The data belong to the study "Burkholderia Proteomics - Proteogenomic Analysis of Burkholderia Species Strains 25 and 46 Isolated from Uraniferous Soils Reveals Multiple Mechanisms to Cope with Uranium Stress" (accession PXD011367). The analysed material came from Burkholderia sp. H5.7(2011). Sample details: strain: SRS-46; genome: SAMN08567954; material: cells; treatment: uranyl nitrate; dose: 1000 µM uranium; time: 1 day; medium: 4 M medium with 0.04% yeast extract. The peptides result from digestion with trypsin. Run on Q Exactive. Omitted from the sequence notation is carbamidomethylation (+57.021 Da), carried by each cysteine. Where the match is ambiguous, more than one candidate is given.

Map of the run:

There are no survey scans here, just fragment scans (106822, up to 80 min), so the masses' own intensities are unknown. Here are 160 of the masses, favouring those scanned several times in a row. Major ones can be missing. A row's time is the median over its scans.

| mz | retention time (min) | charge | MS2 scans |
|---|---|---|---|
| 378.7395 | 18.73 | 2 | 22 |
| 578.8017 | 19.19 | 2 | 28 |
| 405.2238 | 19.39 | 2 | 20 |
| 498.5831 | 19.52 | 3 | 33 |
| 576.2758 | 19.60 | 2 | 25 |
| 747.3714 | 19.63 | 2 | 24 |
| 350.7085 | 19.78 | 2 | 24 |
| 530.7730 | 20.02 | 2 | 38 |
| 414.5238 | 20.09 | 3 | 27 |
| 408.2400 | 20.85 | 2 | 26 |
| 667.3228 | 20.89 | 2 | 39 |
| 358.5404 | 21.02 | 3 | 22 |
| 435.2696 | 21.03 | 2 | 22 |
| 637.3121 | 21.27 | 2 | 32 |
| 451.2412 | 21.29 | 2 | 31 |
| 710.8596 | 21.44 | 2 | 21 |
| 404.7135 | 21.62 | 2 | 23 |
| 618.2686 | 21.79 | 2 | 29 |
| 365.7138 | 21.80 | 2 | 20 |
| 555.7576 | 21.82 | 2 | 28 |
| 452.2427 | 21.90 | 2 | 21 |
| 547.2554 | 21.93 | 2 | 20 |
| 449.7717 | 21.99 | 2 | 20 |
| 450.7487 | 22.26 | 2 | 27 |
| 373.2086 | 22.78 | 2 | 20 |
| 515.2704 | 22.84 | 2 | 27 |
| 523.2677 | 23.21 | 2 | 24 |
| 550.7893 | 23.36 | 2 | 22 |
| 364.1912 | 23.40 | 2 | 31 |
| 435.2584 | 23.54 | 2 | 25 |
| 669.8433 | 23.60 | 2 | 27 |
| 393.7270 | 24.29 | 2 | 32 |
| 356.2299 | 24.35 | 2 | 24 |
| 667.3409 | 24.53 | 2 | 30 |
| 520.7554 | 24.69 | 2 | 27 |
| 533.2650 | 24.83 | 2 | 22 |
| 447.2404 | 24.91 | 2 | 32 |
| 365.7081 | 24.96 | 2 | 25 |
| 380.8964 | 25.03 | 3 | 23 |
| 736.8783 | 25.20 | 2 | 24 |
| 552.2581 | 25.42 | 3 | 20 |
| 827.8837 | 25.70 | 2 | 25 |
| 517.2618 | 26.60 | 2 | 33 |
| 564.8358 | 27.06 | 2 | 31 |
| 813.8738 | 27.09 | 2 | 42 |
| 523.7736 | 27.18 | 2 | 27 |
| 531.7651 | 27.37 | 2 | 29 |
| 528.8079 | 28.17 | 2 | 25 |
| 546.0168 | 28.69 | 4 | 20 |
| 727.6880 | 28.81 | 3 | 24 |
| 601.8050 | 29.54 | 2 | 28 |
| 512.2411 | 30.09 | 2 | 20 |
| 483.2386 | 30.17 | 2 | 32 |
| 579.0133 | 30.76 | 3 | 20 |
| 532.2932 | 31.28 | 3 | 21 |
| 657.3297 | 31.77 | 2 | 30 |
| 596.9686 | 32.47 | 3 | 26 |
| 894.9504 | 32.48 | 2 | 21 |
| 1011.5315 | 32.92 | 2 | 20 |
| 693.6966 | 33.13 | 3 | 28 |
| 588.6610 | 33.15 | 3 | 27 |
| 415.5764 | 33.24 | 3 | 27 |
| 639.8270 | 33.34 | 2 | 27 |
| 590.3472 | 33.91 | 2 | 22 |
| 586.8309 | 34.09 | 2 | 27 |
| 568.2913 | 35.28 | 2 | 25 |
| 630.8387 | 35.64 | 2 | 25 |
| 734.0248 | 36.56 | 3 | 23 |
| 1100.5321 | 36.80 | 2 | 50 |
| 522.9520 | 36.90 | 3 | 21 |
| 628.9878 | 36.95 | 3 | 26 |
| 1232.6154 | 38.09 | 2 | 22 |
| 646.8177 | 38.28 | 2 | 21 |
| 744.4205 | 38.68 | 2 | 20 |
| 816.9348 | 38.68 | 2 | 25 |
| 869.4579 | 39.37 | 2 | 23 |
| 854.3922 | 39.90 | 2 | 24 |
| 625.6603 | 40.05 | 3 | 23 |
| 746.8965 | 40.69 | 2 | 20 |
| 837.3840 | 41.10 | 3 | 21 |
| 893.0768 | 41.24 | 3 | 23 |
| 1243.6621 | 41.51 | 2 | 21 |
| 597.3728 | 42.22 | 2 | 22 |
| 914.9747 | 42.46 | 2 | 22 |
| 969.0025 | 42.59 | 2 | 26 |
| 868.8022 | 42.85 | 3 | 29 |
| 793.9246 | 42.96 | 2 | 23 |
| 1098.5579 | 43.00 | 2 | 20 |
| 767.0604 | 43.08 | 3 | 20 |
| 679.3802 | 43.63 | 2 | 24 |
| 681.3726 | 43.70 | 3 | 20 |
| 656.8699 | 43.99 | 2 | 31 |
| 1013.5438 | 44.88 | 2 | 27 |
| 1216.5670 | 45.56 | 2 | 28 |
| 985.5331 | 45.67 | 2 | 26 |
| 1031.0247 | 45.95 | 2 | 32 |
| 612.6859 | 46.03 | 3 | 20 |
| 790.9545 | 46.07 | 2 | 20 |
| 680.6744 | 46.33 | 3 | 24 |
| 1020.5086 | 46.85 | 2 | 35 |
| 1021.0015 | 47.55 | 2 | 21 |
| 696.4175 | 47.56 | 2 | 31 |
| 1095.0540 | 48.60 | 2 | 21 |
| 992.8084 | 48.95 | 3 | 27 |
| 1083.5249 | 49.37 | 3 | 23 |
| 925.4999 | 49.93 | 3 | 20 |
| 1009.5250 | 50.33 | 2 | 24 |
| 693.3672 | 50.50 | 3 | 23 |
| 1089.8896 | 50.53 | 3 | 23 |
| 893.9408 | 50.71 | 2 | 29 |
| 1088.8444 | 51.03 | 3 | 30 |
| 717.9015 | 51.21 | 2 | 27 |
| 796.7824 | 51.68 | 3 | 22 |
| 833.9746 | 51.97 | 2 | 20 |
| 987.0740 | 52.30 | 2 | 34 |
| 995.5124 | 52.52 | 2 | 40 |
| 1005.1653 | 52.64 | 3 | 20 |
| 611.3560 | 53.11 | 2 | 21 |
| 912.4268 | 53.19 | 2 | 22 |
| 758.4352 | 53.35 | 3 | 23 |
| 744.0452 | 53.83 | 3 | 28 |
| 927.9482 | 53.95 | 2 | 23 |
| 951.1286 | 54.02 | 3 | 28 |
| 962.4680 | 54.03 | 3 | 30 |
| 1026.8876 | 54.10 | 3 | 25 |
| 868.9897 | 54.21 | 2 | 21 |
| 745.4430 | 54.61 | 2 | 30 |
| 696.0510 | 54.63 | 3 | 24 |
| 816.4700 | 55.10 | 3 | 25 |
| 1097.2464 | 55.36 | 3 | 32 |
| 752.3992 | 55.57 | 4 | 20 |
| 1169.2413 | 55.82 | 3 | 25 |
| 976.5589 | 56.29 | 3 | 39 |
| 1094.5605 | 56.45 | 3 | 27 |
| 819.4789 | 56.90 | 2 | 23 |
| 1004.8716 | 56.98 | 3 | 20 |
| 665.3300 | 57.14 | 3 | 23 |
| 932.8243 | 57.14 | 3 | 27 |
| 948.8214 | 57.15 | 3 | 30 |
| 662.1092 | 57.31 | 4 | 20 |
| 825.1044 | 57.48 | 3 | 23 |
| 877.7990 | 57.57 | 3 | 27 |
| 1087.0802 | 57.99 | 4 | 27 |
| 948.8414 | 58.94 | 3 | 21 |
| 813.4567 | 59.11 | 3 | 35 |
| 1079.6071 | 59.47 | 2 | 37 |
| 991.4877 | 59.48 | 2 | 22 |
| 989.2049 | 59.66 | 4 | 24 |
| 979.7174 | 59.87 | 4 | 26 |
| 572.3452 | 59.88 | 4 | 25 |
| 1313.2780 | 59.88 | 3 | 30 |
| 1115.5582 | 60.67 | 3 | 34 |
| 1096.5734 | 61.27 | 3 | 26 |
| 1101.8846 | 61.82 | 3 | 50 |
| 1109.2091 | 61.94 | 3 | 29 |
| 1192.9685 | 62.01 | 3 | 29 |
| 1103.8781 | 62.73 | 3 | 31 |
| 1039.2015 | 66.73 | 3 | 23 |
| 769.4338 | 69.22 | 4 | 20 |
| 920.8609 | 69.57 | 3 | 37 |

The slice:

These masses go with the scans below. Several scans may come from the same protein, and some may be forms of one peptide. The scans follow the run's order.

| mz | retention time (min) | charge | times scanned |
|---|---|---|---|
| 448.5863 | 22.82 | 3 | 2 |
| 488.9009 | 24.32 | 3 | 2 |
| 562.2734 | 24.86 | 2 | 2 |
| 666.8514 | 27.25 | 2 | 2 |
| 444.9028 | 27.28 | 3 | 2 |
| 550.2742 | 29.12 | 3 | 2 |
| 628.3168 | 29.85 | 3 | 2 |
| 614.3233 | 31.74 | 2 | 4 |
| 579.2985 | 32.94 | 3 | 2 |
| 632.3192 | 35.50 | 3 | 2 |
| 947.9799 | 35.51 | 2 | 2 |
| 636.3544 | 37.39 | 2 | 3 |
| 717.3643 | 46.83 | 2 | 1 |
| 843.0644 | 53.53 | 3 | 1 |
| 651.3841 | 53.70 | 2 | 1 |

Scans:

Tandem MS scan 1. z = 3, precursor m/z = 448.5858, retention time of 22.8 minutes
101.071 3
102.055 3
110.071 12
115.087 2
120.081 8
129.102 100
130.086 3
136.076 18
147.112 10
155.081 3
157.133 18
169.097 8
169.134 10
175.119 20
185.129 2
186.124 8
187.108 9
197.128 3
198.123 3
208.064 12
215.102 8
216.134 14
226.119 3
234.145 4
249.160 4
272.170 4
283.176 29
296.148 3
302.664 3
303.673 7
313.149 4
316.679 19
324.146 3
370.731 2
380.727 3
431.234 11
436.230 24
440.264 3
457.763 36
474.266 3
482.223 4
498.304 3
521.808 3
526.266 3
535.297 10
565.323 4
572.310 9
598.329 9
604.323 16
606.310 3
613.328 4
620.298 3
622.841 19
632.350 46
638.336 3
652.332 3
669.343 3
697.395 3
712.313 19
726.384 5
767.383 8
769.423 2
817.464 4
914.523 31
Interpretation: VDSKPGKPVFNR
Posterior probability: 99%
From: Glutamine--tRNA ligase (glnS, A0A103R4Y7, Burkholderia ubonensis)
Fragment annotation:
101.071 3 none
102.055 3 none
110.071 12 none
115.087 2 none
120.081 8 F immonium
129.102 100 none
130.086 3 none
136.076 18 none
147.112 10 none
155.081 3 none
157.133 18 none
169.097 8 none
169.134 10 none
175.119 20 y1
185.129 2 none
186.124 8 none
187.108 9 a2
197.128 3 none
198.123 3 none
208.064 12 none
215.102 8 b2
216.134 14 none
226.119 3 none
234.145 4 none
249.160 4 none
272.170 4 none
283.176 29 int. KPG
296.148 3 none
302.664 3 none
303.673 7 none
313.149 4 none
316.679 19 y5^2
324.146 3 none
370.731 2 none
380.727 3 y6^2
431.234 11 none
436.230 24 y3
440.264 3 none
457.763 36 y8^2
474.266 3 none
482.223 4 none
498.304 3 none
521.808 3 y9^2
526.266 3 none
535.297 10 y4
565.323 4 y10^2
572.310 9 none
598.329 9 none
604.323 16 none
606.310 3 none
613.328 4 none
620.298 3 none
622.841 19 y11^2
632.350 46 y5
638.336 3 none
652.332 3 none
669.343 3 none
697.395 3 none
712.313 19 none
726.384 5 none
767.383 8 none
769.423 2 none
817.464 4 y7
914.523 31 y8

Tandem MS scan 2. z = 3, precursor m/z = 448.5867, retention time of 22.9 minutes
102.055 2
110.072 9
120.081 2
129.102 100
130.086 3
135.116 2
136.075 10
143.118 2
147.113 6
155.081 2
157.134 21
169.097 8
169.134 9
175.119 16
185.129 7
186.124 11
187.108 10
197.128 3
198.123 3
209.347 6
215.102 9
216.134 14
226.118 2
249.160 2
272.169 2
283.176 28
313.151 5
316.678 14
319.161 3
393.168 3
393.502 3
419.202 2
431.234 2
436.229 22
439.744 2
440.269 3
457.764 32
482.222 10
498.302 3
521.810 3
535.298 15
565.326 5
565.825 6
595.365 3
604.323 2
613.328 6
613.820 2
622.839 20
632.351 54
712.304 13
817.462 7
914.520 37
Same precursor as scan 1 and at about the same time. Shared peaks include scan 1's y5, y5^2, y7, y8, y8^2, y9^2, y10^2 and y11^2.
Interpretation: VDSKPGKPVFNR
Posterior probability: 99%
From: Glutamine--tRNA ligase (glnS, A0A103R4Y7, Burkholderia ubonensis)
Fragment annotation:
102.055 2 none
110.072 9 none
120.081 2 F immonium
129.102 100 none
130.086 3 none
135.116 2 none
136.075 10 none
143.118 2 none
147.113 6 none
155.081 2 int. PG
157.134 21 none
169.097 8 none
169.134 9 int. PV-CO
175.119 16 y1
185.129 7 none
186.124 11 int. GK
187.108 10 a2
197.128 3 int. PV
198.123 3 int. SK-H2O
209.347 6 none
215.102 9 b2
216.134 14 int. SK
226.118 2 none
249.160 2 none
272.169 2 none
283.176 28 int. KPG
313.151 5 none
316.678 14 y5^2
319.161 3 none
393.168 3 none
393.502 3 none
419.202 2 y3-NH3
431.234 2 none
436.229 22 y3
439.744 2 none
440.269 3 none
457.764 32 y8^2
482.222 10 none
498.302 3 none
521.810 3 y9^2
535.298 15 y4
565.326 5 y10^2
565.825 6 y10^2 13C
595.365 3 none
604.323 2 none
613.328 6 none
613.820 2 none
622.839 20 y11^2
632.351 54 y5
712.304 13 none
817.462 7 y7
914.520 37 y8

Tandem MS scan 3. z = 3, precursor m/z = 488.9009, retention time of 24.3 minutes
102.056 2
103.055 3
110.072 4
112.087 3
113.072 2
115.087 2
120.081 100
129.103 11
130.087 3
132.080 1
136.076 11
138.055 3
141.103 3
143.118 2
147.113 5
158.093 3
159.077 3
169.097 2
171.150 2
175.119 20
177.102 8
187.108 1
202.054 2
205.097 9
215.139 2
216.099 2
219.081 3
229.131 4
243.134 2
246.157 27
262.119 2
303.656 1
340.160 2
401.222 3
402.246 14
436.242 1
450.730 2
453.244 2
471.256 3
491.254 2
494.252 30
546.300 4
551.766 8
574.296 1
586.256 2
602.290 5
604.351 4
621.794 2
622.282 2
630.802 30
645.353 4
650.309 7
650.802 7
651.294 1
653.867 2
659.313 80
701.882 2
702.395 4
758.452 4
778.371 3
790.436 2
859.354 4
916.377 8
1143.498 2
Interpretation: FGGTDGERAGDLNR
Posterior probability: 99%
From: Muramoyltetrapeptide carboxypeptidase (BW685_09375, A0A1R1JEU4, Burkholderia ubonensis)
Fragment annotation:
102.056 2 E immonium
103.055 3 none
110.072 4 none
112.087 3 R-NH3 immonium
113.072 2 none
115.087 2 none
120.081 100 F immonium
129.103 11 none
130.087 3 none
132.080 1 none
136.076 11 none
138.055 3 none
141.103 3 none
143.118 2 none
147.113 5 none
158.093 3 y1-NH3
159.077 3 int. GT
169.097 2 none
171.150 2 none
175.119 20 y1
177.102 8 a2
187.108 1 none
202.054 2 none
205.097 9 b2
215.139 2 none
216.099 2 int. GGT
219.081 3 none
229.131 4 none
243.134 2 none
246.157 27 none
262.119 2 b3
303.656 1 none
340.160 2 none
401.222 3 y7^2
402.246 14 y3
436.242 1 none
450.730 2 none
453.244 2 none
471.256 3 none
491.254 2 none
494.252 30 y9^2
546.300 4 none
551.766 8 y10^2
574.296 1 y5
586.256 2 none
602.290 5 y11^2
604.351 4 none
621.794 2 y12-H2O^2
622.282 2 y12-NH3^2
630.802 30 y12^2
645.353 4 none
650.309 7 y13-H2O^2
650.802 7 y13-NH3^2
651.294 1 none
653.867 2 none
659.313 80 y13^2
701.882 2 none
702.395 4 none
758.452 4 none
778.371 3 none
790.436 2 none
859.354 4 none
916.377 8 none
1143.498 2 none

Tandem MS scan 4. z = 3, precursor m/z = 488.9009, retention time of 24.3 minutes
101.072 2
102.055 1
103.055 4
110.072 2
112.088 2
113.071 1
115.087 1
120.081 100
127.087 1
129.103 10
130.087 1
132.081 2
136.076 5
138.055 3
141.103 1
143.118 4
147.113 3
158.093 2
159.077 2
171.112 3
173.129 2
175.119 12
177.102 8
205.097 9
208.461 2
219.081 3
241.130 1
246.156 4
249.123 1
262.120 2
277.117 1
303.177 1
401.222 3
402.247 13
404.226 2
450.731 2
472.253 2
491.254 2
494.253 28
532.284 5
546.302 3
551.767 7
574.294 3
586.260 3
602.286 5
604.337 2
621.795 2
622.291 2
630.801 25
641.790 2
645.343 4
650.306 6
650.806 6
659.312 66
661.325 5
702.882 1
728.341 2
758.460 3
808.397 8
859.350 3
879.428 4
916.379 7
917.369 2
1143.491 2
The same precursor as scan 3 and at about the same time. The peaks in common include scan 3's y3, y5, y7^2, y9^2, y10^2, y11^2, y12^2 and y13^2.
Interpretation: FGGTDGERAGDLNR
Posterior probability: 99%
From: Muramoyltetrapeptide carboxypeptidase (BW685_09375, A0A1R1JEU4, Burkholderia ubonensis)
Fragment annotation:
101.072 2 none
102.055 1 E immonium
103.055 4 none
110.072 2 none
112.088 2 R-NH3 immonium
113.071 1 none
115.087 1 none
120.081 100 F immonium
127.087 1 none
129.103 10 none
130.087 1 none
132.081 2 none
136.076 5 none
138.055 3 none
141.103 1 none
143.118 4 none
147.113 3 none
158.093 2 y1-NH3
159.077 2 int. GT
171.112 3 none
173.129 2 none
175.119 12 y1
177.102 8 a2
205.097 9 b2
208.461 2 none
219.081 3 none
241.130 1 none
246.156 4 none
249.123 1 none
262.120 2 b3
277.117 1 none
303.177 1 none
401.222 3 y7^2
402.247 13 y3
404.226 2 none
450.731 2 none
472.253 2 none
491.254 2 none
494.253 28 y9^2
532.284 5 none
546.302 3 none
551.767 7 y10^2
574.294 3 y5
586.260 3 none
602.286 5 y11^2
604.337 2 none
621.795 2 y12-H2O^2
622.291 2 y12-NH3^2
630.801 25 y12^2
641.790 2 none
645.343 4 none
650.306 6 y13-H2O^2
650.806 6 y13-H2O^2 13C
659.312 66 y13^2
661.325 5 none
702.882 1 none
728.341 2 none
758.460 3 none
808.397 8 none
859.350 3 none
879.428 4 none
916.379 7 none
917.369 2 none
1143.491 2 none
Apparently also in the isolation window: VAFEQTAGR [z=2] - b2 171.11, y3 303.18, y4 404.23, y5 532.28, y6 661.33, y7 808.40, y8 879.43

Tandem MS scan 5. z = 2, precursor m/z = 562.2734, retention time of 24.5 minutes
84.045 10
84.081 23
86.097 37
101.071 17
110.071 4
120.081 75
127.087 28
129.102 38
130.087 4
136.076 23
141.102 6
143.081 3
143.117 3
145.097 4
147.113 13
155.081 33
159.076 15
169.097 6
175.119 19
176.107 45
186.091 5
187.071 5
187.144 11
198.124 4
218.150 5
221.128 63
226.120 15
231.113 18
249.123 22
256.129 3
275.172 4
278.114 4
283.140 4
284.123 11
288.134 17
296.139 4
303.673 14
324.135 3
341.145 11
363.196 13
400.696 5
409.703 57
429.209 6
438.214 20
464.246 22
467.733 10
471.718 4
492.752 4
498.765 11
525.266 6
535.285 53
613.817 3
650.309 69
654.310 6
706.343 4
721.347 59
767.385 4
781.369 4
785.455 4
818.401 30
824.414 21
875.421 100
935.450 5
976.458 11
Interpretation: FTGPADATTSR
Posterior probability: 99%
From: a variant or close relative of SAM-dependent methyltransferase (WT26_16945, A0A1B4PUH2, Burkholderia cepacia)
Fragment annotation:
84.045 10 none
84.081 23 none
86.097 37 none
101.071 17 none
110.071 4 none
120.081 75 F immonium
127.087 28 int. GP-CO
129.102 38 none
130.087 4 none
136.076 23 none
141.102 6 int. PA-CO
143.081 3 none
143.117 3 none
145.097 4 none
147.113 13 none
155.081 33 int. GP
159.076 15 int. TG
169.097 6 int. PA
175.119 19 y1
176.107 45 none
186.091 5 none
187.071 5 int. AD
187.144 11 none
198.124 4 none
218.150 5 none
221.128 63 a2
226.120 15 int. GPA
231.113 18 b2-H2O
249.123 22 b2
256.129 3 int. TGP
275.172 4 none
278.114 4 none
283.140 4 none
284.123 11 int. PAD
288.134 17 b3-H2O
296.139 4 none
303.673 14 none
324.135 3 none
341.145 11 int. GPAD
363.196 13 y3
400.696 5 y8-H2O^2
409.703 57 y8^2
429.209 6 y9-H2O^2
438.214 20 y9^2
464.246 22 y4
467.733 10 none
471.718 4 none
492.752 4 none
498.765 11 none
525.266 6 none
535.285 53 y5
613.817 3 none
650.309 69 y6
654.310 6 none
706.343 4 none
721.347 59 y7
767.385 4 none
781.369 4 none
785.455 4 none
818.401 30 y8
824.414 21 none
875.421 100 y9
935.450 5 none
976.458 11 none
Apparently also in the isolation window: ATQGLEYSGAK [z=2] - y1 147.11, y2 218.15, y3 275.17, y5 525.27, y6 654.31, y8 824.41

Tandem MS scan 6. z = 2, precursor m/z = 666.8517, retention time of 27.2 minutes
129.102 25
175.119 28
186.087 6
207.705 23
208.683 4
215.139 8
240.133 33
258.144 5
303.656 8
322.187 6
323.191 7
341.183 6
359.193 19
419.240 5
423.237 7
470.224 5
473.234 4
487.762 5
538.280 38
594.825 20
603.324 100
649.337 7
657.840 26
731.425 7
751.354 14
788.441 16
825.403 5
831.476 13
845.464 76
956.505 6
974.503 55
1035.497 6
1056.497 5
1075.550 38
Interpretation: GSLTEGGKPSPFR
Posterior probability: 99%
From: Glutamine--tRNA ligase (glnS, A0A103R4Y7, Burkholderia ubonensis)
Fragment annotation:
129.102 25 none
175.119 28 y1
186.087 6 none
207.705 23 none
208.683 4 none
215.139 8 int. LT
240.133 33 b3-H2O
258.144 5 b3
303.656 8 none
322.187 6 y2
323.191 7 none
341.183 6 b4-H2O
359.193 19 b4
419.240 5 y3
423.237 7 y8^2
470.224 5 b5-H2O
473.234 4 none
487.762 5 none
538.280 38 y10^2
594.825 20 y11^2
603.324 100 y5
649.337 7 none
657.840 26 precursor-H2O^2
731.425 7 y6
751.354 14 none
788.441 16 y7
825.403 5 none
831.476 13 none
845.464 76 y8
956.505 6 none
974.503 55 y9
1035.497 6 none
1056.497 5 none
1075.550 38 y10

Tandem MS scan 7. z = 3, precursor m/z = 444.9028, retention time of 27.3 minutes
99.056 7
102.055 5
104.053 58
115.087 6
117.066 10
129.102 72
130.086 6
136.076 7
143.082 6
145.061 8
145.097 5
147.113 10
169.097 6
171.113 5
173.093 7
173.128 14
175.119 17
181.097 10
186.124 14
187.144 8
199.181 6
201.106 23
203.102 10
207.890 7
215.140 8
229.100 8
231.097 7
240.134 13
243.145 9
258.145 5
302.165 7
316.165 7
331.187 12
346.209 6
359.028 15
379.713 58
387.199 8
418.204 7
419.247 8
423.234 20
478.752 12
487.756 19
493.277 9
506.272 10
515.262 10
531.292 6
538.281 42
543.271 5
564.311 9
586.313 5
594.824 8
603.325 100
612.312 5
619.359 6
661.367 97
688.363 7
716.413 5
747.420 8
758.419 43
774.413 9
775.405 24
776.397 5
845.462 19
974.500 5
The same neutral mass as scan 6, at another charge and at about the same time. The peaks in common include scan 6's b3, y1, y5, y8, y8^2, y9, y10^2 and y11^2.
Interpretation: GSLTEGGKPSPFR
Posterior probability: 99%
From: Glutamine--tRNA ligase (glnS, A0A103R4Y7, Burkholderia ubonensis)
Fragment annotation:
99.056 7 none
102.055 5 E immonium
104.053 58 none
115.087 6 none
117.066 10 a2
129.102 72 none
130.086 6 none
136.076 7 none
143.082 6 none
145.061 8 b2
145.097 5 none
147.113 10 none
169.097 6 none
171.113 5 none
173.093 7 none
173.128 14 none
175.119 17 y1
181.097 10 none
186.124 14 none
187.144 8 none
199.181 6 none
201.106 23 none
203.102 10 none
207.890 7 none
215.140 8 none
229.100 8 none
231.097 7 none
240.134 13 b3-H2O
243.145 9 int. GGK
258.145 5 b3
302.165 7 y5^2
316.165 7 none
331.187 12 none
346.209 6 none
359.028 15 none
379.713 58 none
387.199 8 none
418.204 7 none
419.247 8 none
423.234 20 y8^2
478.752 12 y9-H2O^2
487.756 19 y9^2
493.277 9 none
506.272 10 y4
515.262 10 none
531.292 6 none
538.281 42 y10^2
543.271 5 none
564.311 9 none
586.313 5 y11-NH3^2
594.824 8 y11^2
603.325 100 y5
612.312 5 none
619.359 6 none
661.367 97 none
688.363 7 none
716.413 5 none
747.420 8 none
758.419 43 none
774.413 9 none
775.405 24 none
776.397 5 none
845.462 19 y8
974.500 5 y9

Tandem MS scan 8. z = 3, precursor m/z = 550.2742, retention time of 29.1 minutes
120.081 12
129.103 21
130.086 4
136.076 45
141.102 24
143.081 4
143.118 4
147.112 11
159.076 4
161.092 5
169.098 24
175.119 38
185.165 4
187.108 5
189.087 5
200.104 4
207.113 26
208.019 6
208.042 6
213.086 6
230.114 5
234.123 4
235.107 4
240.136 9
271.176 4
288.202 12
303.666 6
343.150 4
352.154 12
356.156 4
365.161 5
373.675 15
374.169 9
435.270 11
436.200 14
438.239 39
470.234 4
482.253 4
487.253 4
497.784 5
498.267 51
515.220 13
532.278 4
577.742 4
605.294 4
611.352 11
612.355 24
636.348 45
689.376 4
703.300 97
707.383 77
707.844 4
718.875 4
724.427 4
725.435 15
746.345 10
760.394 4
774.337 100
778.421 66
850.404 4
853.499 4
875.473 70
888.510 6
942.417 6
Interpretation: STERNDAPAASNFIR
Posterior probability: 99%
From: Glutamine--tRNA ligase (glnS, A0A103R4Y7, Burkholderia ubonensis)
Fragment annotation:
120.081 12 F immonium
129.103 21 none
130.086 4 none
136.076 45 none
141.102 24 int. AP-CO
143.081 4 int. AA
143.118 4 none
147.112 11 none
159.076 4 int. AS
161.092 5 a2
169.098 24 int. AP
175.119 38 y1
185.165 4 none
187.108 5 none
189.087 5 b2
200.104 4 none
207.113 26 none
208.019 6 none
208.042 6 none
213.086 6 none
230.114 5 int. AAS
234.123 4 none
235.107 4 none
240.136 9 int. APA
271.176 4 y2-NH3
288.202 12 y2
303.666 6 none
343.150 4 b6-H2O^2
352.154 12 b6^2
356.156 4 none
365.161 5 none
373.675 15 none
374.169 9 none
435.270 11 y3
436.200 14 b8^2
438.239 39 y8^2
470.234 4 none
482.253 4 none
487.253 4 none
497.784 5 none
498.267 51 none
515.220 13 int. ERND
532.278 4 none
577.742 4 none
605.294 4 none
611.352 11 none
612.355 24 none
636.348 45 y5
689.376 4 y6-H2O
703.300 97 b6
707.383 77 y6
707.844 4 none
718.875 4 none
724.427 4 none
725.435 15 none
746.345 10 a7
760.394 4 none
774.337 100 b7
778.421 66 y7
850.404 4 none
853.499 4 none
875.473 70 y8
888.510 6 none
942.417 6 none
Apparently also in the isolation window: SGTQLLPPER [z=2] - b4 374.17, b5 487.25, y4 498.27, y5 611.35

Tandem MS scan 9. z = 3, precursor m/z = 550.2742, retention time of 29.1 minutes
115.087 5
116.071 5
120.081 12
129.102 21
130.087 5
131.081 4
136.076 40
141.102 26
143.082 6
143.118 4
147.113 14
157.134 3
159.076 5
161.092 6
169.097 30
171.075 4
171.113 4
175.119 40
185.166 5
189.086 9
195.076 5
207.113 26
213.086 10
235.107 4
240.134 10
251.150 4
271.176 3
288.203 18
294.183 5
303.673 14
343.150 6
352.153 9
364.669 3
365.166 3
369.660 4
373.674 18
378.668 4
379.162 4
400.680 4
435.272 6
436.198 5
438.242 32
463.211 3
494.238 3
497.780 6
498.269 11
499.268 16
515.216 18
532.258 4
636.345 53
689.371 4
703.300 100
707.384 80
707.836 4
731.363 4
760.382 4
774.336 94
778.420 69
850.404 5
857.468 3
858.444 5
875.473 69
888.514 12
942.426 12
Same precursor as scan 8 and at about the same time. The peaks in common include scan 8's y1, y2, y3, y5, y6, y7, y8 and y8^2.
Interpretation: STERNDAPAASNFIR
Posterior probability: 99%
From: Glutamine--tRNA ligase (glnS, A0A103R4Y7, Burkholderia ubonensis)
Fragment annotation:
115.087 5 int. AA-CO
116.071 5 none
120.081 12 F immonium
129.102 21 none
130.087 5 none
131.081 4 int. AS-CO
136.076 40 none
141.102 26 int. AP-CO
143.082 6 int. AA
143.118 4 none
147.113 14 none
157.134 3 none
159.076 5 int. AS
161.092 6 a2
169.097 30 int. AP
171.075 4 b2-H2O
171.113 4 none
175.119 40 y1
185.166 5 none
189.086 9 b2
195.076 5 none
207.113 26 none
213.086 10 none
235.107 4 none
240.134 10 int. APA
251.150 4 none
271.176 3 y2-NH3
288.203 18 y2
294.183 5 none
303.673 14 none
343.150 6 b6-H2O^2
352.153 9 b6^2
364.669 3 none
365.166 3 none
369.660 4 none
373.674 18 none
378.668 4 b7-H2O^2
379.162 4 b7-NH3^2
400.680 4 none
435.272 6 y3
436.198 5 b8^2
438.242 32 y8^2
463.211 3 none
494.238 3 none
497.780 6 none
498.269 11 none
499.268 16 none
515.216 18 int. ERND
532.258 4 none
636.345 53 y5
689.371 4 y6-H2O
703.300 100 b6
707.384 80 y6
707.836 4 none
731.363 4 none
760.382 4 none
774.336 94 b7
778.420 69 y7
850.404 5 none
857.468 3 y8-H2O
858.444 5 y8-NH3
875.473 69 y8
888.514 12 none
942.426 12 b9

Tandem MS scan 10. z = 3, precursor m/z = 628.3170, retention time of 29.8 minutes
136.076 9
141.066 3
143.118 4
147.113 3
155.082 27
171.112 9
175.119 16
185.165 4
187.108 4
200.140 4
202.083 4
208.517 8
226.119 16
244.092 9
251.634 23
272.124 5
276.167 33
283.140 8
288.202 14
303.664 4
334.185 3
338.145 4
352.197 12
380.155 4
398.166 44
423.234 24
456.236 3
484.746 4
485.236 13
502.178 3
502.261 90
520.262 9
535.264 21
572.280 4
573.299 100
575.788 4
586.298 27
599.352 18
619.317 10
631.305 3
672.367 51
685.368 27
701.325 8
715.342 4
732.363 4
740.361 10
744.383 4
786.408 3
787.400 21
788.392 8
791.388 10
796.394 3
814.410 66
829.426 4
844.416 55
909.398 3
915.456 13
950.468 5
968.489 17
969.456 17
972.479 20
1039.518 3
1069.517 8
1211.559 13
Interpretation: VVH[Oxidation]AYVEPGAGDVAPETR
Posterior probability: 70%
Runners-up: anything else [30%]
From: Glutamine--tRNA ligase (glnS, A0A103R4Y7, Burkholderia ubonensis), if the peptide is right
Fragment annotation:
136.076 9 Y immonium
141.066 3 none
143.118 4 int. VA-CO
147.113 3 none
155.082 27 int. PG
171.112 9 int. VA
175.119 16 y1
185.165 4 none
187.108 4 none
200.140 4 none
202.083 4 none
208.517 8 none
226.119 16 int. PGA
244.092 9 int. AGD
251.634 23 y4^2
272.124 5 int. GDV
276.167 33 y2
283.140 8 int. PGAG
288.202 14 none
303.664 4 none
334.185 3 b3-H2O
338.145 4 none
352.197 12 b3
380.155 4 none
398.166 44 int. PGAGD
423.234 24 b4
456.236 3 b8^2
484.746 4 b9^2
485.236 13 y4-NH3
502.178 3 none
502.261 90 y4
520.262 9 b10^2
535.264 21 y11^2
572.280 4 none
573.299 100 y5
575.788 4 none
586.298 27 b5
599.352 18 none
619.317 10 none
631.305 3 none
672.367 51 y6
685.368 27 b6
701.325 8 none
715.342 4 none
732.363 4 none
740.361 10 none
744.383 4 none
786.408 3 none
787.400 21 y7
788.392 8 none
791.388 10 none
796.394 3 b7-H2O
814.410 66 b7
829.426 4 none
844.416 55 y8
909.398 3 none
915.456 13 y9
950.468 5 b9-H2O
968.489 17 b9
969.456 17 none
972.479 20 y10
1039.518 3 b10
1069.517 8 y11
1211.559 13 b12

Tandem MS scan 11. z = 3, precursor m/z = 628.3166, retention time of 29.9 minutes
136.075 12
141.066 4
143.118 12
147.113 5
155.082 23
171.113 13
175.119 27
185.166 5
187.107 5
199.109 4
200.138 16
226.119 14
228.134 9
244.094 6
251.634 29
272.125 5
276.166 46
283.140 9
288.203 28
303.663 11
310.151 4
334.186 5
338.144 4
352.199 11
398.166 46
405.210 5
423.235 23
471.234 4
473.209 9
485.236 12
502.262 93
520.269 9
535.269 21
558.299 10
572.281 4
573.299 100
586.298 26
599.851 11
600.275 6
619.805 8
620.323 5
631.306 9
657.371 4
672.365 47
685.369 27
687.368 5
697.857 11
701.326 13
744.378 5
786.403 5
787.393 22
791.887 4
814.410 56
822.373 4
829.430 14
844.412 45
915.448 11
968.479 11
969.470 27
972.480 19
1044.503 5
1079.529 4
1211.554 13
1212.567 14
Interpretation: VVH[Oxidation]AYVEPGAGDVAPETR
Posterior probability: 70%
Runners-up: anything else [30%]
From: Glutamine--tRNA ligase (glnS, A0A103R4Y7, Burkholderia ubonensis), if the peptide is right
Fragment annotation:
136.075 12 Y immonium
141.066 4 none
143.118 12 int. VA-CO
147.113 5 none
155.082 23 int. PG
171.113 13 int. VA
175.119 27 y1
185.166 5 none
187.107 5 none
199.109 4 none
200.138 16 none
226.119 14 int. PGA
228.134 9 none
244.094 6 int. AGD
251.634 29 y4^2
272.125 5 int. GDV
276.166 46 y2
283.140 9 int. PGAG
288.203 28 none
303.663 11 none
310.151 4 none
334.186 5 b3-H2O
338.144 4 none
352.199 11 b3
398.166 46 int. PGAGD
405.210 5 y3
423.235 23 b4
471.234 4 none
473.209 9 none
485.236 12 y4-NH3
502.262 93 y4
520.269 9 b10^2
535.269 21 y11^2
558.299 10 a5
572.281 4 none
573.299 100 y5
586.298 26 b5
599.851 11 none
600.275 6 none
619.805 8 none
620.323 5 none
631.306 9 none
657.371 4 a6
672.365 47 y6
685.369 27 b6
687.368 5 none
697.857 11 none
701.326 13 none
744.378 5 none
786.403 5 none
787.393 22 y7
791.887 4 none
814.410 56 b7
822.373 4 none
829.430 14 none
844.412 45 y8
915.448 11 y9
968.479 11 b9
969.470 27 none
972.480 19 y10
1044.503 5 none
1079.529 4 none
1211.554 13 b12
1212.567 14 b12 13C

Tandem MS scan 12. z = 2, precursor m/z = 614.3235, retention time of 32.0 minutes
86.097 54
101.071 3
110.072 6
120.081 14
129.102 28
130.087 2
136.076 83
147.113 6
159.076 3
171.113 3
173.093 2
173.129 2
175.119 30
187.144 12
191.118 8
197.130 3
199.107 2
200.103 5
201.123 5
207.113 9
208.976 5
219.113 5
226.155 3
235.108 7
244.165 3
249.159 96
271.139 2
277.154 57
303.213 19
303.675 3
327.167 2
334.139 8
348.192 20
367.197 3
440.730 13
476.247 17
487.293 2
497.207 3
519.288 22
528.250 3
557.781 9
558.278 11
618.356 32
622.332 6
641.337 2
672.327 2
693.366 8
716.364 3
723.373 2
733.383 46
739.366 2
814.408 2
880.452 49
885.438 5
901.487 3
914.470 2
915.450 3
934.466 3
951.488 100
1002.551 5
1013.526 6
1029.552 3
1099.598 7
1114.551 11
Interpretation: LYAFDVSEKR
Posterior probability: 99%
From: SAM-dependent methyltransferase (WT26_16945, A0A1B4PUH2, Burkholderia cepacia)
Fragment annotation:
86.097 54 L/I immonium
101.071 3 none
110.072 6 none
120.081 14 F immonium
129.102 28 none
130.087 2 none
136.076 83 Y immonium
147.113 6 none
159.076 3 none
171.113 3 none
173.093 2 none
173.129 2 none
175.119 30 y1
187.144 12 none
191.118 8 int. AF-CO
197.130 3 none
199.107 2 none
200.103 5 none
201.123 5 none
207.113 9 int. YA-CO
208.976 5 none
219.113 5 int. AF
226.155 3 none
235.108 7 int. YA
244.165 3 none
249.159 96 a2
271.139 2 none
277.154 57 b2
303.213 19 y2
303.675 3 none
327.167 2 none
334.139 8 int. AFD
348.192 20 b3
367.197 3 y6^2
440.730 13 y7^2
476.247 17 y8^2
487.293 2 none
497.207 3 none
519.288 22 y4
528.250 3 none
557.781 9 y9^2
558.278 11 y9^2 13C
618.356 32 y5
622.332 6 none
641.337 2 none
672.327 2 none
693.366 8 none
716.364 3 y6-NH3
723.373 2 none
733.383 46 y6
739.366 2 none
814.408 2 none
880.452 49 y7
885.438 5 none
901.487 3 none
914.470 2 none
915.450 3 none
934.466 3 y8-NH3
951.488 100 y8
1002.551 5 none
1013.526 6 none
1029.552 3 none
1099.598 7 none
1114.551 11 y9

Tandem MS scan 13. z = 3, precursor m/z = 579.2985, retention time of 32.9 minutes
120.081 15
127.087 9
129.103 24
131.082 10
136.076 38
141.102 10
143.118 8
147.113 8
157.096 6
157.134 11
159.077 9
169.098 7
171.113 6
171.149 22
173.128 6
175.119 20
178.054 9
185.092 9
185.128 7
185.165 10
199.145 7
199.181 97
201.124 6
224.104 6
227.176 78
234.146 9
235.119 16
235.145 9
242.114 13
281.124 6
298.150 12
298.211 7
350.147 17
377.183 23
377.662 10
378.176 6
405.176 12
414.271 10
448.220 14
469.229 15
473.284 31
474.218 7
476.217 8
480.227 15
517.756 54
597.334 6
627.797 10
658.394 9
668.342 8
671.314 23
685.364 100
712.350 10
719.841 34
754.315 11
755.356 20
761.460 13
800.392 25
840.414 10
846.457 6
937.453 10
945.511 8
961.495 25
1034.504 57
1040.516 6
Interpretation: LLAPSGYPHDPDAINR
Posterior probability: 99%
From: Muramoyltetrapeptide carboxypeptidase (BW685_09375, A0A1R1JEU4, Burkholderia ubonensis)
Fragment annotation:
120.081 15 none
127.087 9 none
129.103 24 none
131.082 10 none
136.076 38 Y immonium
141.102 10 int. AP-CO
143.118 8 none
147.113 8 none
157.096 6 int. PS-CO
157.134 11 int. LA-CO
159.077 9 none
169.098 7 int. AP
171.113 6 none
171.149 22 none
173.128 6 none
175.119 20 y1
178.054 9 none
185.092 9 int. PS
185.128 7 int. LA
185.165 10 none
199.145 7 none
199.181 97 a2
201.124 6 none
224.104 6 int. PSG-H2O
227.176 78 b2
234.146 9 none
235.119 16 int. PH
235.145 9 none
242.114 13 int. PSG
281.124 6 none
298.150 12 none
298.211 7 b3
350.147 17 int. PHD
377.183 23 none
377.662 10 none
378.176 6 none
405.176 12 int. PSGY
414.271 10 none
448.220 14 none
469.229 15 y8^2
473.284 31 y4
474.218 7 none
476.217 8 none
480.227 15 y13^3
517.756 54 y9^2
597.334 6 none
627.797 10 y11^2
658.394 9 none
668.342 8 y6-NH3
671.314 23 y12^2
685.364 100 y6
712.350 10 none
719.841 34 y13^2
754.315 11 none
755.356 20 y14^2
761.460 13 none
800.392 25 y7
840.414 10 none
846.457 6 none
937.453 10 y8
945.511 8 none
961.495 25 none
1034.504 57 y9
1040.516 6 none

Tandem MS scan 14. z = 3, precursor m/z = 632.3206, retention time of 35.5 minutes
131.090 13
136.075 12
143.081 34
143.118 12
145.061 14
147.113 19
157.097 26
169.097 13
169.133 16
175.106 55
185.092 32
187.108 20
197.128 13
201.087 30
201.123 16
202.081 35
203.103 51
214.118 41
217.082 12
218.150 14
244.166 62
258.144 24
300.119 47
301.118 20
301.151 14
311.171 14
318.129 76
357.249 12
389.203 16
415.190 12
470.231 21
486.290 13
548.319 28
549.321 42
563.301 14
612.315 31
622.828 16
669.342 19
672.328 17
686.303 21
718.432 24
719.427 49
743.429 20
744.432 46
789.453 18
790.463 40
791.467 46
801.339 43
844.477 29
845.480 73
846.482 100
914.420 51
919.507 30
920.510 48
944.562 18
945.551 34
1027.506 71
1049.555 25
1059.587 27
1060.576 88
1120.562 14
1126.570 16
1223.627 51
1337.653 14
Interpretation: SGLSNVNPVLIDSEHDAK
Posterior probability: 99%
From: SAM-dependent methyltransferase (WT26_16945, A0A1B4PUH2, Burkholderia cepacia)
Fragment annotation:
131.090 13 none
136.075 12 none
143.081 34 none
143.118 12 none
145.061 14 b2
147.113 19 y1
157.097 26 none
169.097 13 none
169.133 16 none
175.106 55 none
185.092 32 none
187.108 20 none
197.128 13 none
201.087 30 none
201.123 16 y2-NH3
202.081 35 none
203.103 51 none
214.118 41 none
217.082 12 none
218.150 14 y2
244.166 62 none
258.144 24 b3
300.119 47 none
301.118 20 none
301.151 14 int. SNV
311.171 14 int. VNP
318.129 76 none
357.249 12 none
389.203 16 none
415.190 12 int. SNVN
470.231 21 y4
486.290 13 none
548.319 28 none
549.321 42 none
563.301 14 none
612.315 31 y11^2
622.828 16 none
669.342 19 y12^2
672.328 17 b7
686.303 21 y6
718.432 24 none
719.427 49 none
743.429 20 none
744.432 46 none
789.453 18 none
790.463 40 none
791.467 46 none
801.339 43 y7
844.477 29 none
845.480 73 none
846.482 100 none
914.420 51 y8
919.507 30 none
920.510 48 none
944.562 18 none
945.551 34 none
1027.506 71 y9
1049.555 25 none
1059.587 27 none
1060.576 88 none
1120.562 14 none
1126.570 16 y10
1223.627 51 y11
1337.653 14 y12
Apparently also in the isolation window: TTDVTGSIELPK [z=2] - b2 203.10, y2 244.17, b3 318.13, y3 357.25, y4 486.29, y7 743.43, y8 844.48

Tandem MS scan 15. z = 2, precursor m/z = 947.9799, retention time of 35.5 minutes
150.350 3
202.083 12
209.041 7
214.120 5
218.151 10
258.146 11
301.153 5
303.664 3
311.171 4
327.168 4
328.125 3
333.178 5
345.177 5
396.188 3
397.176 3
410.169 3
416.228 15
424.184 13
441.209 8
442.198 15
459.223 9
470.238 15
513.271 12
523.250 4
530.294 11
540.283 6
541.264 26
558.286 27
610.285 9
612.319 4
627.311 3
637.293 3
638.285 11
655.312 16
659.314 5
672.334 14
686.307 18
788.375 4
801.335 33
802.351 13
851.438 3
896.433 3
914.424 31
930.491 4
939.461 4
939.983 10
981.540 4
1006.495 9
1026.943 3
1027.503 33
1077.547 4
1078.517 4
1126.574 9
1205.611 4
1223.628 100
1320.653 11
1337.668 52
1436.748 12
Same neutral mass as scan 14, at another charge and at about the same time. Shared peaks include that scan's y6, y7, y8, y9, y10, y11, y11^2 and y12.
Interpretation: SGLSNVNPVLIDSEHDAK
Posterior probability: 99%
From: SAM-dependent methyltransferase (WT26_16945, A0A1B4PUH2, Burkholderia cepacia)
Fragment annotation:
150.350 3 none
202.083 12 int. SN
209.041 7 none
214.120 5 int. NV
218.151 10 y2
258.146 11 b3
301.153 5 int. SNV
303.664 3 none
311.171 4 int. VNP
327.168 4 b4-H2O
328.125 3 none
333.178 5 y3
345.177 5 b4
396.188 3 none
397.176 3 none
410.169 3 none
416.228 15 none
424.184 13 none
441.209 8 b5-H2O
442.198 15 b5-NH3
459.223 9 b5
470.238 15 y4
513.271 12 none
523.250 4 none
530.294 11 a6
540.283 6 b6-H2O
541.264 26 b6-NH3
558.286 27 b6
610.285 9 none
612.319 4 y11^2
627.311 3 none
637.293 3 none
638.285 11 none
655.312 16 b7-NH3
659.314 5 none
672.334 14 b7
686.307 18 y6
788.375 4 none
801.335 33 y7
802.351 13 none
851.438 3 b9-NH3
896.433 3 none
914.424 31 y8
930.491 4 none
939.461 4 precursor-NH3^2
939.983 10 none
981.540 4 b10
1006.495 9 none
1026.943 3 none
1027.503 33 y9
1077.547 4 none
1078.517 4 none
1126.574 9 y10
1205.611 4 y11-H2O
1223.628 100 y11
1320.653 11 y12-NH3
1337.668 52 y12
1436.748 12 y13

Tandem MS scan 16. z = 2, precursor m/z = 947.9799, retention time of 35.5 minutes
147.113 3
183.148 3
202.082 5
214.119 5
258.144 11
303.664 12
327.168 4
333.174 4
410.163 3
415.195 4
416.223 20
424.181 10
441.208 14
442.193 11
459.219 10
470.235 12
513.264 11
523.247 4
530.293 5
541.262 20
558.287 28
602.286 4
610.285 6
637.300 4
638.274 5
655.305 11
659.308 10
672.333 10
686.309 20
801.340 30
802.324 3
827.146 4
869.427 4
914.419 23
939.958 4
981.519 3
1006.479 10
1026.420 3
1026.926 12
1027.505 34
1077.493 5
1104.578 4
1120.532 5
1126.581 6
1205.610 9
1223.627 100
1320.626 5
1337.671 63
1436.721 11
Same precursor as scan 15 and at about the same time. Recurring here: scan 15's y6, y7, y8, y9, y10, y11, y12 and y13.
Interpretation: SGLSNVNPVLIDSEHDAK
Posterior probability: 99%
From: SAM-dependent methyltransferase (WT26_16945, A0A1B4PUH2, Burkholderia cepacia)
Fragment annotation:
147.113 3 y1
183.148 3 none
202.082 5 int. SN
214.119 5 int. NV
258.144 11 b3
303.664 12 none
327.168 4 b4-H2O
333.174 4 y3
410.163 3 none
415.195 4 int. SNVN
416.223 20 none
424.181 10 none
441.208 14 b5-H2O
442.193 11 b5-NH3
459.219 10 b5
470.235 12 y4
513.264 11 none
523.247 4 none
530.293 5 a6
541.262 20 b6-NH3
558.287 28 b6
602.286 4 none
610.285 6 none
637.300 4 none
638.274 5 none
655.305 11 b7-NH3
659.308 10 none
672.333 10 b7
686.309 20 y6
801.340 30 y7
802.324 3 none
827.146 4 none
869.427 4 none
914.419 23 y8
939.958 4 none
981.519 3 none
1006.479 10 none
1026.420 3 none
1026.926 12 none
1027.505 34 y9
1077.493 5 none
1104.578 4 none
1120.532 5 none
1126.581 6 y10
1205.610 9 y11-H2O
1223.627 100 y11
1320.626 5 y12-NH3
1337.671 63 y12
1436.721 11 y13

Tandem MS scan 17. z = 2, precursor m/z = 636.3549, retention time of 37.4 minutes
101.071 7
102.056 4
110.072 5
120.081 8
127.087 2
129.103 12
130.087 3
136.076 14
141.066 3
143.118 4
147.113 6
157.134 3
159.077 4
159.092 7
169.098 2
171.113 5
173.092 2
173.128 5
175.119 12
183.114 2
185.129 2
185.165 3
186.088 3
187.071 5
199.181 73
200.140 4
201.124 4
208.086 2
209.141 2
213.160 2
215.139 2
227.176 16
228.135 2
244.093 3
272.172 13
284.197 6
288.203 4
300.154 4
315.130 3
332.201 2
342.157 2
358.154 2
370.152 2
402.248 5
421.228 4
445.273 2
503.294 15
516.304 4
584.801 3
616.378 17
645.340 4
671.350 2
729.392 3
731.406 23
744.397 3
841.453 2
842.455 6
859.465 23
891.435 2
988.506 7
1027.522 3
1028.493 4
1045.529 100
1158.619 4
Interpretation: LIGEQDLTNIR
Posterior probability: 99%
From: tRNA (guanine-N(7)-)-methyltransferase (trmB, A0ABD6Q6H8, Burkholderia ubonensis)
Fragment annotation:
101.071 7 Q immonium
102.056 4 E immonium
110.072 5 none
120.081 8 none
127.087 2 none
129.103 12 none
130.087 3 none
136.076 14 none
141.066 3 none
143.118 4 int. IG-CO
147.113 6 none
157.134 3 none
159.077 4 int. GE-CO
159.092 7 none
169.098 2 none
171.113 5 int. IG
173.092 2 none
173.128 5 none
175.119 12 y1
183.114 2 none
185.129 2 none
185.165 3 none
186.088 3 none
187.071 5 int. GE
199.181 73 a2
200.140 4 int. NI-CO
201.124 4 none
208.086 2 none
209.141 2 none
213.160 2 none
215.139 2 int. LT
227.176 16 b2
228.135 2 int. NI
244.093 3 int. QD
272.172 13 none
284.197 6 b3
288.203 4 y2
300.154 4 int. IGE
315.130 3 int. GEQ
332.201 2 none
342.157 2 none
358.154 2 none
370.152 2 none
402.248 5 y3
421.228 4 y7-H2O^2
445.273 2 none
503.294 15 y4
516.304 4 none
584.801 3 none
616.378 17 y5
645.340 4 none
671.350 2 none
729.392 3 none
731.406 23 y6
744.397 3 none
841.453 2 y7-H2O
842.455 6 none
859.465 23 y7
891.435 2 none
988.506 7 y8
1027.522 3 y9-H2O
1028.493 4 y9-NH3
1045.529 100 y9
1158.619 4 y10

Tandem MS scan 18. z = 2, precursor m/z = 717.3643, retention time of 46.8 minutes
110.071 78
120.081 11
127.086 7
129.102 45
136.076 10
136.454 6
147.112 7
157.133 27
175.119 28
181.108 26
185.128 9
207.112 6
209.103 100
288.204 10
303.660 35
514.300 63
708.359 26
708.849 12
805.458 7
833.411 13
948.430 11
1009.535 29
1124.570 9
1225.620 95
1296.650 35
Interpretation: HATDGFFAAVLER
Posterior probability: 99%
From: SAM-dependent methyltransferase (WT26_16945, A0A1B4PUH2, Burkholderia cepacia)
Fragment annotation:
110.071 78 H immonium
120.081 11 F immonium
127.086 7 none
129.102 45 none
136.076 10 none
136.454 6 none
147.112 7 none
157.133 27 none
175.119 28 y1
181.108 26 a2
185.128 9 none
207.112 6 none
209.103 100 b2
288.204 10 none
303.660 35 none
514.300 63 none
708.359 26 precursor-H2O^2
708.849 12 precursor-NH3^2
805.458 7 y7
833.411 13 none
948.430 11 none
1009.535 29 y9
1124.570 9 y10
1225.620 95 y11
1296.650 35 y12

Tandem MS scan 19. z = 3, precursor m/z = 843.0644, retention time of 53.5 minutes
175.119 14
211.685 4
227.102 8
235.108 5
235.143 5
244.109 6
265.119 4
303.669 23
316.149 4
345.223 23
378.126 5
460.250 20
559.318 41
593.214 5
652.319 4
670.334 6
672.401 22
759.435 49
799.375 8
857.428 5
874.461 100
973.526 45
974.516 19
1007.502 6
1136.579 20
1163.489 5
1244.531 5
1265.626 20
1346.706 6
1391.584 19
Interpretation: FDDTNPEKESVEYVDSIVDAVR
Posterior probability: 99%
From: Glutamine--tRNA ligase (glnS, A0A103R4Y7, Burkholderia ubonensis)
Fragment annotation:
175.119 14 y1
211.685 4 none
227.102 8 int. PE
235.108 5 a2
235.143 5 none
244.109 6 none
265.119 4 none
303.669 23 none
316.149 4 int. ESV
345.223 23 y3
378.126 5 b3
460.250 20 y4
559.318 41 y5
593.214 5 b5
652.319 4 none
670.334 6 int. PEKESV
672.401 22 y6
759.435 49 y7
799.375 8 none
857.428 5 y8-NH3
874.461 100 y8
973.526 45 y9
974.516 19 none
1007.502 6 none
1136.579 20 y10
1163.489 5 b10
1244.531 5 b11-H2O
1265.626 20 y11
1346.706 6 y12-H2O
1391.584 19 b12

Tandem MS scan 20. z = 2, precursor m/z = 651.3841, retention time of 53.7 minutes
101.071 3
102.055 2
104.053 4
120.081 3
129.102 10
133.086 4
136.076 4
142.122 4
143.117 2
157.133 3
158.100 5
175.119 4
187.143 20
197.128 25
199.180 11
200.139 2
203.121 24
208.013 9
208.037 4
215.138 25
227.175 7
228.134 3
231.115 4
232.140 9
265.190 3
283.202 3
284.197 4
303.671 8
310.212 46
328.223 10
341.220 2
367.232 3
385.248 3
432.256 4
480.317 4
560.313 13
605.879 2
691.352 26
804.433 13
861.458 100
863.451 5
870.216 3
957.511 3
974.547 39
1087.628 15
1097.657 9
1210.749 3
Interpretation: LTLLGLMQTVGR
Posterior probability: 99%
From: SAM-dependent methyltransferase (WT26_16945, A0A1B4PUH2, Burkholderia cepacia)
Fragment annotation:
101.071 3 Q immonium
102.055 2 none
104.053 4 M immonium
120.081 3 none
129.102 10 none
133.086 4 none
136.076 4 none
142.122 4 none
143.117 2 none
157.133 3 none
158.100 5 none
175.119 4 y1
187.143 20 a2
197.128 25 b2-H2O
199.180 11 int. LL-CO
200.139 2 none
203.121 24 none
208.013 9 none
208.037 4 none
215.138 25 b2
227.175 7 int. LL
228.134 3 none
231.115 4 none
232.140 9 y2
265.190 3 none
283.202 3 none
284.197 4 int. LLG
303.671 8 none
310.212 46 b3-H2O
328.223 10 b3
341.220 2 none
367.232 3 none
385.248 3 none
432.256 4 y4
480.317 4 b5-H2O
560.313 13 y5
605.879 2 none
691.352 26 y6
804.433 13 y7
861.458 100 y8
863.451 5 none
870.216 3 none
957.511 3 y9-NH3
974.547 39 y9
1087.628 15 y10
1097.657 9 none
1210.749 3 none

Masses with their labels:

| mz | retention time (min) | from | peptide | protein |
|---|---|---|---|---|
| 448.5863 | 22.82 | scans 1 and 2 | VDSKPGKPVFNR | glnS |
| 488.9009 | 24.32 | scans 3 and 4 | FGGTDGERAGDLNR | Muramoyltetrapeptide carboxypeptidase (A0A1R1JEU4) |
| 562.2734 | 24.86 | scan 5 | FTGPADATTSR | a variant or close relative of SAM-dependent methyltransferase (A0A1B4PUH2) |
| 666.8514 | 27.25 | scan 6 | GSLTEGGKPSPFR | glnS |
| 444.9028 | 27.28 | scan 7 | GSLTEGGKPSPFR | glnS |
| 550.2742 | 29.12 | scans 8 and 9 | STERNDAPAASNFIR | glnS |
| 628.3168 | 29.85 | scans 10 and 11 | VVH[Oxidation]AYVEPGAGDVAPETR (uncertain) | glnS, if the peptide is right |
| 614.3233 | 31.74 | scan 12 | LYAFDVSEKR | SAM-dependent methyltransferase (A0A1B4PUH2) |
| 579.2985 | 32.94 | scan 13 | LLAPSGYPHDPDAINR | Muramoyltetrapeptide carboxypeptidase (A0A1R1JEU4) |
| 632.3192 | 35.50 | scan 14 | SGLSNVNPVLIDSEHDAK | SAM-dependent methyltransferase (A0A1B4PUH2) |
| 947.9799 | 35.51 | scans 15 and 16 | SGLSNVNPVLIDSEHDAK | SAM-dependent methyltransferase (A0A1B4PUH2) |
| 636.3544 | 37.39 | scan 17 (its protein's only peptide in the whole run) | LIGEQDLTNIR | trmB (rests on one peptide) |
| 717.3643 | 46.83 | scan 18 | HATDGFFAAVLER | SAM-dependent methyltransferase (A0A1B4PUH2) |
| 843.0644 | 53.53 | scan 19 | FDDTNPEKESVEYVDSIVDAVR | glnS |
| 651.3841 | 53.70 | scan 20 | LTLLGLMQTVGR | SAM-dependent methyltransferase (A0A1B4PUH2) |

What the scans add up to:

- Scans 1, 2, 6, 7, 8, 9 and 19: 4 peptides of Glutamine--tRNA ligase (glnS, A0A103R4Y7, Burkholderia ubonensis). These scans cover residues 2-16, 70-91, 143-155 and 546-557 of its 569 residues. Scans 10 and 11 may belong here too.
- Scans 3, 4 and 13: 2 peptides of Muramoyltetrapeptide carboxypeptidase (BW685_09375, A0A1R1JEU4, Burkholderia ubonensis). These scans cover residues 13-28 and 53-66 of its 312 residues.
- Scans 5, 12, 14, 15, 16, 18 and 20: 5 peptides of SAM-dependent methyltransferase (WT26_16945, A0A1B4PUH2, Burkholderia cepacia) or of its close relatives.